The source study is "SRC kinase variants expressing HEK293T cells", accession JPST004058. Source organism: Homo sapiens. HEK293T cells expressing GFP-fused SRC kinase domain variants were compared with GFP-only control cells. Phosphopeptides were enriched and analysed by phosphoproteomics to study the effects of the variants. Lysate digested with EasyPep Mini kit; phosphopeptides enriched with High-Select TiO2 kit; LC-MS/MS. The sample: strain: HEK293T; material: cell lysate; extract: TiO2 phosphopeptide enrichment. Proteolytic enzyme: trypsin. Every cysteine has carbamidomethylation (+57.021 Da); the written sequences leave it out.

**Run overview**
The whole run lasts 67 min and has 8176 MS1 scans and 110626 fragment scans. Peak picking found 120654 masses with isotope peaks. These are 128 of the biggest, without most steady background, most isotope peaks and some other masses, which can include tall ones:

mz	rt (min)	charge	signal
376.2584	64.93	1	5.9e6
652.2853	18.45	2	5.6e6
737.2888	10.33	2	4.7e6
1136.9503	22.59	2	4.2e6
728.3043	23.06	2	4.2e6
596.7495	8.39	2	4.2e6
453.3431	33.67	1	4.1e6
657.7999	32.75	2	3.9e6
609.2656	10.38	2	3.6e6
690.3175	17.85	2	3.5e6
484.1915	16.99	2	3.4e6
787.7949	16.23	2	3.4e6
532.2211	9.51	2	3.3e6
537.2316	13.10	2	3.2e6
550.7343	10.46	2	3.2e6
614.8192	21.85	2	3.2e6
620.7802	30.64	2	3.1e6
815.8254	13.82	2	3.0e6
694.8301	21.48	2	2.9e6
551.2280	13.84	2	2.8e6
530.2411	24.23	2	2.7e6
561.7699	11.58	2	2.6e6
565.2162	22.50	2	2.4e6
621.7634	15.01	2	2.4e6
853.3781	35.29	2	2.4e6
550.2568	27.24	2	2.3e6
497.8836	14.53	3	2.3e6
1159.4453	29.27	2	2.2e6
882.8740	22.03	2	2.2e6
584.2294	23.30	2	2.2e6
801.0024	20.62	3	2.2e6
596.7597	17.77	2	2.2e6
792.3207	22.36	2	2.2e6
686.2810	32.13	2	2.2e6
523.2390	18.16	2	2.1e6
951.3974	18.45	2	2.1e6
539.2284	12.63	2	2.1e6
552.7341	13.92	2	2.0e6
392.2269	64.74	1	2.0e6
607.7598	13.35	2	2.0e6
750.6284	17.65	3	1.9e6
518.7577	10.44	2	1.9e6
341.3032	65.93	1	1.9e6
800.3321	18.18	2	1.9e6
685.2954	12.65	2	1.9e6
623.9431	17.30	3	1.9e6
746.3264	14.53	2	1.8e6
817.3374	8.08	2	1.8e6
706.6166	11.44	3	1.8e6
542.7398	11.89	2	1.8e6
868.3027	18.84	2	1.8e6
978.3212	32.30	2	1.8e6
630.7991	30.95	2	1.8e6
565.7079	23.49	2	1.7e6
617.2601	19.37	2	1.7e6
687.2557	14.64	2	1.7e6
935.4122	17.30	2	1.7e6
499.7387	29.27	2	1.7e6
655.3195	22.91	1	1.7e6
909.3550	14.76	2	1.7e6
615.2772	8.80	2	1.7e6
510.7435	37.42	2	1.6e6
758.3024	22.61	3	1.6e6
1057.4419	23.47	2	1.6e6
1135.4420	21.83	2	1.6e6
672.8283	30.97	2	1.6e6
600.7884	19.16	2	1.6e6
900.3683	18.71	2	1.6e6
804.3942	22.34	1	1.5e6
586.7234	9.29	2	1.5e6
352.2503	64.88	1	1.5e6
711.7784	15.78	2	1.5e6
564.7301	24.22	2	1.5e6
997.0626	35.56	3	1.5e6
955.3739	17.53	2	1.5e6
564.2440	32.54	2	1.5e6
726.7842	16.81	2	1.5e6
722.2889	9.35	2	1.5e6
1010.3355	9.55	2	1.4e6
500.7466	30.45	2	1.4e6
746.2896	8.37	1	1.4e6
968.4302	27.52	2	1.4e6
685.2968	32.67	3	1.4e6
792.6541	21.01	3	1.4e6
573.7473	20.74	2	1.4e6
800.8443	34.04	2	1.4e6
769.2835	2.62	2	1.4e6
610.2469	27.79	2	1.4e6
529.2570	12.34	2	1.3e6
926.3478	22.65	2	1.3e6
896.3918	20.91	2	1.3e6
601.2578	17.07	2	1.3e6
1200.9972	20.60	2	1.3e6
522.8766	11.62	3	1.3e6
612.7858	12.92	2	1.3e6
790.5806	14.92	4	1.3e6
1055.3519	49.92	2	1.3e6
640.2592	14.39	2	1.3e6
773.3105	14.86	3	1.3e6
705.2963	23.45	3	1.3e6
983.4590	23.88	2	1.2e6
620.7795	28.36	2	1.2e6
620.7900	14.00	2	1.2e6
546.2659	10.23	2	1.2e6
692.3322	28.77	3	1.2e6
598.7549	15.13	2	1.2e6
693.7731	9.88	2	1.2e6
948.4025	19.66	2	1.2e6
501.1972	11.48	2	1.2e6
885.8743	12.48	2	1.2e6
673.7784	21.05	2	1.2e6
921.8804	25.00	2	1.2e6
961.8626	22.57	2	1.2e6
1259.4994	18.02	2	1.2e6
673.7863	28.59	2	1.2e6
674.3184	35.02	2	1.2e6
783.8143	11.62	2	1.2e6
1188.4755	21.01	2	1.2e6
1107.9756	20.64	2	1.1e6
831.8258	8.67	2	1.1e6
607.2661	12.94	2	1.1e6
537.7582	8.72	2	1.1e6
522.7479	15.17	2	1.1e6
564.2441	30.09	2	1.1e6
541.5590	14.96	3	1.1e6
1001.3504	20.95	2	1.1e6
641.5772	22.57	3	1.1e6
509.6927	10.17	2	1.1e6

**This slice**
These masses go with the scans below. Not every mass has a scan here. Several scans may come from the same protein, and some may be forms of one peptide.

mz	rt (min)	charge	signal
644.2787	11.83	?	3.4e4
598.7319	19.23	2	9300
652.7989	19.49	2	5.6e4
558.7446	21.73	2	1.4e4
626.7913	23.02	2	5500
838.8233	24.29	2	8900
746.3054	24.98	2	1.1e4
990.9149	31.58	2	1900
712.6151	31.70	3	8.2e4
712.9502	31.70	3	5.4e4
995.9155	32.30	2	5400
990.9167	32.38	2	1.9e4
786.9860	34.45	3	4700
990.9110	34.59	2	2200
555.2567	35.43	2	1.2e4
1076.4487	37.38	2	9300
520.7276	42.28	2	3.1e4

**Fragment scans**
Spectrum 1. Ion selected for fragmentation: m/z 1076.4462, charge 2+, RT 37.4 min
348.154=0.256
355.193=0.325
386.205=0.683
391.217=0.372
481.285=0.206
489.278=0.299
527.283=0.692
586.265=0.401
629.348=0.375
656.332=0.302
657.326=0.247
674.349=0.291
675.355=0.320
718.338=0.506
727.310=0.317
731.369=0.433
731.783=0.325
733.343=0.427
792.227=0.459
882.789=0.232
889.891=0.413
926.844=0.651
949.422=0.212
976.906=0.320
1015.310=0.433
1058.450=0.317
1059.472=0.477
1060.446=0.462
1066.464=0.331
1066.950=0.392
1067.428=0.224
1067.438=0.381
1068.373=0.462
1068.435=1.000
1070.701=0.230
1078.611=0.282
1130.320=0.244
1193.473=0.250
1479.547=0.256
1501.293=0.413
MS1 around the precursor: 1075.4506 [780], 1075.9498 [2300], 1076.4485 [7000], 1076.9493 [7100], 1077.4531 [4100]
ID: EALNVFGNDY(ph)DTEDGTGVR
Estimated probability: 90%
Annotated peaks:
* 489.278 = y5
* 527.283 = b5
* 656.332 = b6-H2O
* 657.326 = b6-NH3
* 674.349 = b6
* 731.369 = b7
* 733.343 = y7
* 949.422 = y9
* 1067.438 = parent-H2O²⁺

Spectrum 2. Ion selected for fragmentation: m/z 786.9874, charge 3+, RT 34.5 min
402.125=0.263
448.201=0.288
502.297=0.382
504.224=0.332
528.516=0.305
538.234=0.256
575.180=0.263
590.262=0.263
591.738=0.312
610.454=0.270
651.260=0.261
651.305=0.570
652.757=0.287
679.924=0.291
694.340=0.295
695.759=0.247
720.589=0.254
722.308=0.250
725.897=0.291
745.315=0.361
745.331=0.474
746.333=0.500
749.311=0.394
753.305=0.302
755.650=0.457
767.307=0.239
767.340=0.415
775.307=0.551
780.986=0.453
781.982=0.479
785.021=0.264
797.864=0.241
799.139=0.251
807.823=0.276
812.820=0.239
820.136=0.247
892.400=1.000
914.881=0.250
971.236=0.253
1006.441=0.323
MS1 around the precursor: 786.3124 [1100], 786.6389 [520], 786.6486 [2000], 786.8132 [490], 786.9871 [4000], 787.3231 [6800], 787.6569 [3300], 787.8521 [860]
ID: DGEHVIDQGDDGDNFY(ph)VIDR
Estimated probability: 90%
Annotated peaks:
* 402.125 = DGDN internal
* 502.297 = y4
* 538.234 = b5
* 651.305 = b6
* 745.331 = y5
* 780.986 = parent-H2O³⁺
* 807.823 = b15²⁺
* 892.400 = y6
* 1006.441 = y7

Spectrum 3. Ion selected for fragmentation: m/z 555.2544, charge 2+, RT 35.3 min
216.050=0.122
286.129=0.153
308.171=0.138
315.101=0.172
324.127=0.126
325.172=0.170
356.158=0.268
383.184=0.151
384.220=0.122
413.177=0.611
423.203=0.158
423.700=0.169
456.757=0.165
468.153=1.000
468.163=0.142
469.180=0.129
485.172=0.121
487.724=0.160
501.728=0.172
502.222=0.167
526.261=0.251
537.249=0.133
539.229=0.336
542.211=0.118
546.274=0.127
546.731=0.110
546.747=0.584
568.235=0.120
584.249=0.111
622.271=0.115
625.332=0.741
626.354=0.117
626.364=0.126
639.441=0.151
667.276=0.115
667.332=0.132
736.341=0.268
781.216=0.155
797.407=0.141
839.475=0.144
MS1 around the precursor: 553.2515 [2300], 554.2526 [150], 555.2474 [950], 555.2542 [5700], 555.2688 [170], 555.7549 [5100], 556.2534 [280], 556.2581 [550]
ID: QLY(ph)VLGHEA
Estimated probability: 95%
Annotated peaks:
* 308.171 = LGH internal
* 324.127 = GHE internal
* 356.158 = y3
* 413.177 = y4
* 468.153 = b3-NH3
* 485.172 = b3
* 501.728 = b8-H2O²⁺
* 502.222 = b8-NH3²⁺
* 526.261 = y5
* 546.747 = parent-NH3²⁺
* 584.249 = b4
* 625.332 = y6
* 736.341 = b6-H2O

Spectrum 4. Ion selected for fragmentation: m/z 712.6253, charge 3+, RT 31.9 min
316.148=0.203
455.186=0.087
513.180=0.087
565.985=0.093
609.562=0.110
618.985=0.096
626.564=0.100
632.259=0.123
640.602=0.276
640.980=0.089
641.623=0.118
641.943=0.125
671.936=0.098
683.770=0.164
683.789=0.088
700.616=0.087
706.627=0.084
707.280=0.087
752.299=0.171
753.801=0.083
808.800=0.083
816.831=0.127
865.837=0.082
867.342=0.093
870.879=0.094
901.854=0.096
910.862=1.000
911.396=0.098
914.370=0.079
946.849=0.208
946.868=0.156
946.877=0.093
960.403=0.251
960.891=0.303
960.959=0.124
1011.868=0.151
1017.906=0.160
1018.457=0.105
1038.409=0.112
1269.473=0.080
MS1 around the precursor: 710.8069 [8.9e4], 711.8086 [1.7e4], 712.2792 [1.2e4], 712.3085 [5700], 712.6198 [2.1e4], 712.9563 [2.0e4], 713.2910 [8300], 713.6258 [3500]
ID: TDVSTEHPPFY(ph)Y(ph)NIHR
Estimated probability: 99%
Annotated peaks:
* 316.148 = b3
* 455.186 = STEH internal
* 513.180 = y6²⁺
* 640.602 = y14³⁺
* 683.770 = y9²⁺
* 706.627 = parent-H2O³⁺
* 752.299 = y10²⁺
* 816.831 = y11²⁺
* 867.342 = y12²⁺
* 901.854 = y13-H2O²⁺
* 910.862 = y13²⁺
* 960.403 = y14²⁺
* 1017.906 = y15²⁺
* 1269.473 = y8

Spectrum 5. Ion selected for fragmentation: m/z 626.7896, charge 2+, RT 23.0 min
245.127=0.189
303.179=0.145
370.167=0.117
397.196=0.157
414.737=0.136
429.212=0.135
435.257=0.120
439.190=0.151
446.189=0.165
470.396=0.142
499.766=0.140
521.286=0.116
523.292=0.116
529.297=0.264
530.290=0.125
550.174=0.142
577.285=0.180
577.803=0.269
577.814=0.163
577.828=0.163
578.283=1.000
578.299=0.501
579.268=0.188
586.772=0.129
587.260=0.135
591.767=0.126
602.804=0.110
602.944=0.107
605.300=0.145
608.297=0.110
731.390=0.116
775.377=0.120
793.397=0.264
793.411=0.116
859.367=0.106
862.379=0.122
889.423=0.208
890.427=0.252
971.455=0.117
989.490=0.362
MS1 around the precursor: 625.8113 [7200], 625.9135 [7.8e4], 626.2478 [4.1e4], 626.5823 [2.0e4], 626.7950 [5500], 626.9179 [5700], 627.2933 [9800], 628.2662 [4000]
ID: none found

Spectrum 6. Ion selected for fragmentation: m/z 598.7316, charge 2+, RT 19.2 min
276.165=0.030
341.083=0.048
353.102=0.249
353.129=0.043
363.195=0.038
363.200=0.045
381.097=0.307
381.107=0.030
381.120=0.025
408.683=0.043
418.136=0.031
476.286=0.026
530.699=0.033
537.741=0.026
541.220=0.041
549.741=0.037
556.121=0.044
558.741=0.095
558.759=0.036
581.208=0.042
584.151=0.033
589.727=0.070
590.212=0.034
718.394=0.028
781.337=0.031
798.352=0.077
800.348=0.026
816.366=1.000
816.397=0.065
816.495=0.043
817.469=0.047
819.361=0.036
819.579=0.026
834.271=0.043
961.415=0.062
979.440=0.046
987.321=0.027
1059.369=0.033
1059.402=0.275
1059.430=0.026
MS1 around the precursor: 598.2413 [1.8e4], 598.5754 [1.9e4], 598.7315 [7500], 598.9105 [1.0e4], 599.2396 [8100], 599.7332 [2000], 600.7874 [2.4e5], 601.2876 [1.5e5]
ID: HY(ph)PY(ph)ISTR
Estimated probability: 99%
Annotated peaks:
* 276.165 = y2
* 353.102 = a2
* 363.200 = y3
* 381.097 = b2
* 408.683 = y6²⁺
* 476.286 = y4
* 549.741 = parent-H3PO4²⁺
* 589.727 = parent-H2O²⁺
* 590.212 = parent-NH3²⁺
* 798.352 = y6-H2O
* 816.366 = y6
* 834.271 = b5
* 1059.402 = y7

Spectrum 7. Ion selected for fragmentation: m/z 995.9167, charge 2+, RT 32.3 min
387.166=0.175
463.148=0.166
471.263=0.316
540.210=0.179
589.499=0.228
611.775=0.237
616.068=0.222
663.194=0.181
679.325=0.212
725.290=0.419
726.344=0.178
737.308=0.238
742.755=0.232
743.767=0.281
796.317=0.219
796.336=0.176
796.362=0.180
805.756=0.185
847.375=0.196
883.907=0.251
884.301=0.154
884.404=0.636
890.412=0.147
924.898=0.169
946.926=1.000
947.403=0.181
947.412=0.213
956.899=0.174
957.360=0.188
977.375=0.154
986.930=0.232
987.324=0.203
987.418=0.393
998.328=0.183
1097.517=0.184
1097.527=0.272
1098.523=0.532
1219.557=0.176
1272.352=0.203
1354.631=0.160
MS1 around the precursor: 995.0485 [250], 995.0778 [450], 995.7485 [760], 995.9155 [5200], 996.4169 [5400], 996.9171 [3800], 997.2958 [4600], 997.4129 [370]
ID: GS(ph)PGEEWAPEVGEDAPQR
Estimated probability: 90%
Annotated peaks:
* 387.166 = EWA internal
* 471.263 = y4
* 725.290 = b7-H3PO4
* 796.317 = b8-H3PO4
* 883.907 = y16²⁺
* 946.926 = parent-H3PO4²⁺
* 987.418 = parent-NH3²⁺
* 1097.527 = y10
* 1354.631 = y12

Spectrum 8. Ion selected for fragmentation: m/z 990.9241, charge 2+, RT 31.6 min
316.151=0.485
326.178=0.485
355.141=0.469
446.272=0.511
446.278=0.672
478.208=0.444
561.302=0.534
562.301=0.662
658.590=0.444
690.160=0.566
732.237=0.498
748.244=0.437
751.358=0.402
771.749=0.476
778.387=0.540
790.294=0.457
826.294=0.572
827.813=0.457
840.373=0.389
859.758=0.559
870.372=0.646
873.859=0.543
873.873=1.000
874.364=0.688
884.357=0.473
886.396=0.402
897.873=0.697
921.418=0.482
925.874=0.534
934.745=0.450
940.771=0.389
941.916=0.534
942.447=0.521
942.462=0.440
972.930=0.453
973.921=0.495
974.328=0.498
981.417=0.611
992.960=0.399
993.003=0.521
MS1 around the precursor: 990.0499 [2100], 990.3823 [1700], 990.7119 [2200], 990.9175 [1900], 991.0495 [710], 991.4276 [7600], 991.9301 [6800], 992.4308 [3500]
ID: FS(ph)PDGELYASGSEDGTLR
Estimated probability: 35%
Alternatives: FSPDGELY(ph)ASGSEDGTLR (confidence 15%); FSPDGELYAS(ph)GSEDGTLR (confidence 5%)
These differ only in where the modification sits.
Annotated peaks (first sequence):
* 446.272 = y4
* 561.302 = y5
* 826.294 = b7
* 921.418 = y9
* 941.916 = parent-H3PO4²⁺

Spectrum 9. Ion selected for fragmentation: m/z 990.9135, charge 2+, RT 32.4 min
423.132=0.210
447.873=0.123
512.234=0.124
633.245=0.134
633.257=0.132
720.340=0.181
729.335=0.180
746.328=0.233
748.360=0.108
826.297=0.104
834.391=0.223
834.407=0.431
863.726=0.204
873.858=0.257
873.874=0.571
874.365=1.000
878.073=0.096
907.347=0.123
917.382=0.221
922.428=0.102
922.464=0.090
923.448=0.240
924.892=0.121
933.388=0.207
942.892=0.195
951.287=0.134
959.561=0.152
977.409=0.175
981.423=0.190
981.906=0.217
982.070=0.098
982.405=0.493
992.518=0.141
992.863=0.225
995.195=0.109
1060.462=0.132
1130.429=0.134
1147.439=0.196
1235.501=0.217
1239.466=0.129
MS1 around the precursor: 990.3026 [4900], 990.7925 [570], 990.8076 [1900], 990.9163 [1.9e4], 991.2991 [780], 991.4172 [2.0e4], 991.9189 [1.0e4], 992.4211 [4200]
ID: FSPDGELY(ph)ASGSEDGTLR
Estimated probability: 70%
Alternatives: FSPDGELYAS(ph)GSEDGTLR (confidence 20%)
These differ only in where the modification sits.
Annotated peaks (first sequence):
* 512.234 = PDGEL internal
* 633.257 = b6
* 746.328 = b7
* 834.391 = y8
* 873.858 = y16²⁺
* 917.382 = y17²⁺
* 981.906 = parent-H2O²⁺
* 982.405 = parent-NH3²⁺
* 1147.439 = b10
* 1235.501 = y11

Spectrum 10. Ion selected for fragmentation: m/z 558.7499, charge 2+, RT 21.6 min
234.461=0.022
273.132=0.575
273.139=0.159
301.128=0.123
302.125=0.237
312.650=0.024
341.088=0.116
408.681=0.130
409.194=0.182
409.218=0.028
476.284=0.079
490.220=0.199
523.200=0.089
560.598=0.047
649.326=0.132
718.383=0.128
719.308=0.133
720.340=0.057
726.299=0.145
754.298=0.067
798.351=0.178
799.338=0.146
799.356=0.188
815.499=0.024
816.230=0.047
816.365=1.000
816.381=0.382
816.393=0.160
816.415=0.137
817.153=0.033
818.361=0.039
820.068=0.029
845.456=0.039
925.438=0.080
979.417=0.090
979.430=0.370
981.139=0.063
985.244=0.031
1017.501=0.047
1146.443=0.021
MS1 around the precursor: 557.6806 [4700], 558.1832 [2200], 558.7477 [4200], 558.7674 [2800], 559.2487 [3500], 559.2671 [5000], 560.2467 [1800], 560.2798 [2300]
Compared with scan 6, this peptide measures about 79.96 Da lighter. The peaks in common include that scan's y4, y6 and y6²⁺. Moved by the same mass: scan 6's b2 to 301.128, b5 to 754.298, y7 to 979.430.
ID: HYPY(ph)ISTR
Estimated probability: 99%
Annotated peaks:
* 273.132 = a2
* 301.128 = b2
* 341.088 = PY(ph) internal
* 408.681 = y6²⁺
* 476.284 = y4
* 490.220 = y7²⁺
* 719.308 = y5
* 726.299 = a5
* 754.298 = b5
* 798.351 = y6-H2O
* 799.338 = y6-NH3
* 816.365 = y6
* 979.430 = y7

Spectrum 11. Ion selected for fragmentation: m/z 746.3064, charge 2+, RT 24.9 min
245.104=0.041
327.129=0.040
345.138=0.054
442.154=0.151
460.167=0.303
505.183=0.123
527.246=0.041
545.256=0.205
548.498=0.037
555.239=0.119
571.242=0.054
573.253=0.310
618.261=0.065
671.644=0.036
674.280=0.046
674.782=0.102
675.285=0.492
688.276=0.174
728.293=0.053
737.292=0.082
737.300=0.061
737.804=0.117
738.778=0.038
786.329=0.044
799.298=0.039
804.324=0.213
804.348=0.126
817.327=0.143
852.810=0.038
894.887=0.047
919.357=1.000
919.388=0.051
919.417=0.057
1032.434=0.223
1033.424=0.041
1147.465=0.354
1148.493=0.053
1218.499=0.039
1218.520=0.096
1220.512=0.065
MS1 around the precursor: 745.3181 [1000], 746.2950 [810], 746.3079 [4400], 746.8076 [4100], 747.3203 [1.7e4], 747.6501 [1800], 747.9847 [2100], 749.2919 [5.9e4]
ID: GSEADIDEGLY(ph)SR
Estimated probability: 99%
Annotated peaks:
* 327.129 = b4-H2O
* 345.138 = b4
* 442.154 = b5-H2O
* 460.167 = b5
* 505.183 = y3
* 545.256 = a6
* 555.239 = b6-H2O
* 573.253 = b6
* 618.261 = y4
* 674.280 = y11²⁺
* 675.285 = y5
* 688.276 = b7
* 737.300 = parent-H2O²⁺
* 737.804 = parent-NH3²⁺
* 786.329 = y6-H2O
* 799.298 = b8-H2O
* 804.324 = y6
* 817.327 = b8
* 919.357 = y7
* 1032.434 = y8
* 1147.465 = y9
* 1218.499 = y10

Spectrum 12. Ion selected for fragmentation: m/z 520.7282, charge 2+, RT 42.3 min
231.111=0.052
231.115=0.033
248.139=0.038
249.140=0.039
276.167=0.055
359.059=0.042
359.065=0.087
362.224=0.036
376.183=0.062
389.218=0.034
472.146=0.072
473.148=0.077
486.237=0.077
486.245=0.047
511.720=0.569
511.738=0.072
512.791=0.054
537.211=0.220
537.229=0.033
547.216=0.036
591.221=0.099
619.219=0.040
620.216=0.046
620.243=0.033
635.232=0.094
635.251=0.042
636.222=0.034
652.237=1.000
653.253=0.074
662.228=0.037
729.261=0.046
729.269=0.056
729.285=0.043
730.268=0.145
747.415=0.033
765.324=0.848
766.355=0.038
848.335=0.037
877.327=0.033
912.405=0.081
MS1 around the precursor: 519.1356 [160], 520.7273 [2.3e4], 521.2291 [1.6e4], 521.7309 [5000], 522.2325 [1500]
ID: QFLDY(ph)FK
Estimated probability: 99%
Annotated peaks:
* 248.139 = a2
* 359.065 = DY(ph) internal
* 389.218 = b3
* 472.146 = LDY(ph) internal
* 486.237 = b4-H2O
* 511.720 = parent-H2O²⁺
* 537.211 = y3
* 619.219 = FLDY(ph) internal
* 652.237 = y4
* 729.261 = b5-H2O
* 765.324 = y5
* 877.327 = b6-NH3

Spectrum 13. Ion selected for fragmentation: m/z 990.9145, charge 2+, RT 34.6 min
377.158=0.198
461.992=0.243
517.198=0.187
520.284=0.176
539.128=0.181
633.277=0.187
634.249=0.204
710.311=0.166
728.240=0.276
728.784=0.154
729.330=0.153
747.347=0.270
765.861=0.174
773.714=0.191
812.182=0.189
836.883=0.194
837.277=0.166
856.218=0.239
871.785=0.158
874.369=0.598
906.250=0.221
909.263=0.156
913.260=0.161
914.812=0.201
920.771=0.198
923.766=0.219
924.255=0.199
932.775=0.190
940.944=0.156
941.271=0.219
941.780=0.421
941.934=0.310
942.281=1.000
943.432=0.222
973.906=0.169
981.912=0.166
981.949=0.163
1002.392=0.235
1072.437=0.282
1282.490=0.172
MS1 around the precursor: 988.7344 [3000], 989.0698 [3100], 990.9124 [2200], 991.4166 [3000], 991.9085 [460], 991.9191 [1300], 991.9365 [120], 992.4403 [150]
ID: FSPDGELYASGS(ph)EDGTLR
Estimated probability: 20%
Alternatives: FSPDGELYAS(ph)GSEDGTLR (confidence 20%); FSPDGELYASGSEDGT(ph)LR (confidence 15%)
These differ only in where the modification sits.
Annotated peaks (first sequence):
* 941.934 = parent-H3PO4²⁺
* 981.912 = parent-H2O²⁺
* 1072.437 = y10

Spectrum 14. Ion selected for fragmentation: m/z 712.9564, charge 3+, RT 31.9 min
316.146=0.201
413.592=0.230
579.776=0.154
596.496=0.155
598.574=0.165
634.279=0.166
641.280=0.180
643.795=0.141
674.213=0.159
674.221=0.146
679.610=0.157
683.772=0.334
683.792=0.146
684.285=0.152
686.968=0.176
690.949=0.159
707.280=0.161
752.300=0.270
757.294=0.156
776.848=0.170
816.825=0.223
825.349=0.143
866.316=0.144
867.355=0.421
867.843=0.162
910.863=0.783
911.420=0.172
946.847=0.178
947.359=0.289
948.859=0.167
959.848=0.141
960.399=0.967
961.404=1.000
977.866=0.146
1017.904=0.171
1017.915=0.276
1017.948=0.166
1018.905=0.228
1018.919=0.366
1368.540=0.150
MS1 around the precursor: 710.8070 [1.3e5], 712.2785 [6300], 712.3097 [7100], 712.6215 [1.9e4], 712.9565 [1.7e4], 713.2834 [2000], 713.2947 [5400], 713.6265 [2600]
ID: TDVSTEHPPFY(ph)Y(ph)NIHR isolated at M+1
Estimated probability: 60%
Annotated peaks:
* 316.146 = b3
* 683.772 = y9²⁺
* 752.300 = y10²⁺
* 816.825 = y11²⁺
* 867.355 = y12²⁺
* 910.863 = y13²⁺
* 960.399 = y14²⁺
* 1017.915 = y15²⁺

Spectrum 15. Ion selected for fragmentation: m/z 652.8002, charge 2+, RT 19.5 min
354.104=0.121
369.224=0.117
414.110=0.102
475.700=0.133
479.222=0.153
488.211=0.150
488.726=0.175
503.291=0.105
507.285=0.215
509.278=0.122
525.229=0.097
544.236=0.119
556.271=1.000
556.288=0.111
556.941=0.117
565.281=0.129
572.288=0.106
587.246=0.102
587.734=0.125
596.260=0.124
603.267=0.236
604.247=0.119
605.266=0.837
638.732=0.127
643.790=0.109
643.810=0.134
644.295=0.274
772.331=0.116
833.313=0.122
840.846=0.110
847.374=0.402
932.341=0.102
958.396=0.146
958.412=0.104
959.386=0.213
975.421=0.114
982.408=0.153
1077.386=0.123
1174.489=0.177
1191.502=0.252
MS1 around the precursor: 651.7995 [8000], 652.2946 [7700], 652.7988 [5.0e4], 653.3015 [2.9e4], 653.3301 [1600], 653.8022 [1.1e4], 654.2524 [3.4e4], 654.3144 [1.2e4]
ID: ISEQTY(ph)QLSR
Estimated probability: 90%
Annotated peaks:
* 479.222 = y7-H2O²⁺
* 488.211 = y7²⁺
* 503.291 = y4
* 544.236 = y8-NH3²⁺
* 587.246 = y9-H2O²⁺
* 587.734 = y9-NH3²⁺
* 596.260 = y9²⁺
* 643.790 = parent-H2O²⁺
* 644.295 = parent-NH3²⁺
* 847.374 = y6
* 958.396 = y7-NH3
* 975.421 = y7
* 1174.489 = y9-NH3
* 1191.502 = y9

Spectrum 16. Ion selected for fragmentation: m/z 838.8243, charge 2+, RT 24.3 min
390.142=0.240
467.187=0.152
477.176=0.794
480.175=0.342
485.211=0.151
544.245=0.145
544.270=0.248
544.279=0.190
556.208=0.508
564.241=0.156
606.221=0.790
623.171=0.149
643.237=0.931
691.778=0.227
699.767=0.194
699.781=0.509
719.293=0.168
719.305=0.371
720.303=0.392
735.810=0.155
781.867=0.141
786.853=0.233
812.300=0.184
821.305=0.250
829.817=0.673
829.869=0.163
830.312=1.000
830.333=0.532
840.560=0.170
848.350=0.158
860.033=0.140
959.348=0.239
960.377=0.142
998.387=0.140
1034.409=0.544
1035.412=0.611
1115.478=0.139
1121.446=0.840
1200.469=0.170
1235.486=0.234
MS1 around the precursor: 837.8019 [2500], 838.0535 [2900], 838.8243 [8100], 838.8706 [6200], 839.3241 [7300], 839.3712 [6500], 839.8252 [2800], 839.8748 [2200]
ID: YDYNSGEELESY(ph)K
Estimated probability: 99%
Annotated peaks:
* 390.142 = y2
* 477.176 = y3
* 480.175 = DYNS internal
* 556.208 = b4
* 606.221 = y4
* 643.237 = b5
* 699.781 = y11²⁺
* 719.305 = y5
* 829.817 = parent-H2O²⁺
* 830.312 = parent-NH3²⁺
* 830.333 = y6-H2O
* 848.350 = y6
* 960.377 = y7-NH3
* 1034.409 = y8
* 1035.412 = y8 M+1
* 1121.446 = y9
* 1200.469 = b10
* 1235.486 = y10

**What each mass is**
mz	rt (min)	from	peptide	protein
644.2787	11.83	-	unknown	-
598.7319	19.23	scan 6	HY(ph)PY(ph)ISTR	STXBP1
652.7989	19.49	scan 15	ISEQTY(ph)QLSR	STXBP1
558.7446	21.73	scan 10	HYPY(ph)ISTR	STXBP1
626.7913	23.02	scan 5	unknown	-
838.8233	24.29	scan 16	YDYNSGEELESY(ph)K	STRAP
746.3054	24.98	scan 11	GSEADIDEGLY(ph)SR	UBA1
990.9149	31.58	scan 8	FS(ph)PDGELYASGSEDGTLR (only a guess)	STRAP, if the peptide is right
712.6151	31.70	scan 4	TDVSTEHPPFY(ph)Y(ph)NIHR	TRMT1L
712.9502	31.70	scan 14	TDVSTEHPPFY(ph)Y(ph)NIHR isolated at M+1 (uncertain)	TRMT1L, if the peptide is right
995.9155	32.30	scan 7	GS(ph)PGEEWAPEVGEDAPQR	FMN2
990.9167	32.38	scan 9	FSPDGELY(ph)ASGSEDGTLR (site uncertain)	STRAP
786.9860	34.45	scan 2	DGEHVIDQGDDGDNFY(ph)VIDR	PRKAR2B
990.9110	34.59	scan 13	FSPDGELYASGS(ph)EDGTLR (only a guess)	STRAP, if the peptide is right
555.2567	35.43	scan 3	QLY(ph)VLGHEA	UBA1
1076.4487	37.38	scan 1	EALNVFGNDY(ph)DTEDGTGVR	GALE
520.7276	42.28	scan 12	QFLDY(ph)FK	UBA1

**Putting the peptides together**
- Scans 3, 11 and 12: 3 peptides of Ubiquitin-like modifier-activating enzyme 1 (UBA1, P22314). These scans cover residues 45-66 and 974-980 of its 1058 residues.
- Scans 6, 10 and 15: 2 peptides of Syntaxin-binding protein 1 (STXBP1, P61764). These scans cover residues 468-477 and 498-505 of its 594 residues.
- Scans 9 and 16: 2 peptides of Serine-threonine kinase receptor-associated protein (STRAP, Q9Y3F4). These scans cover residues 250-262 and 273-290 of its 350 residues. Scans 8 and 13 may belong here too.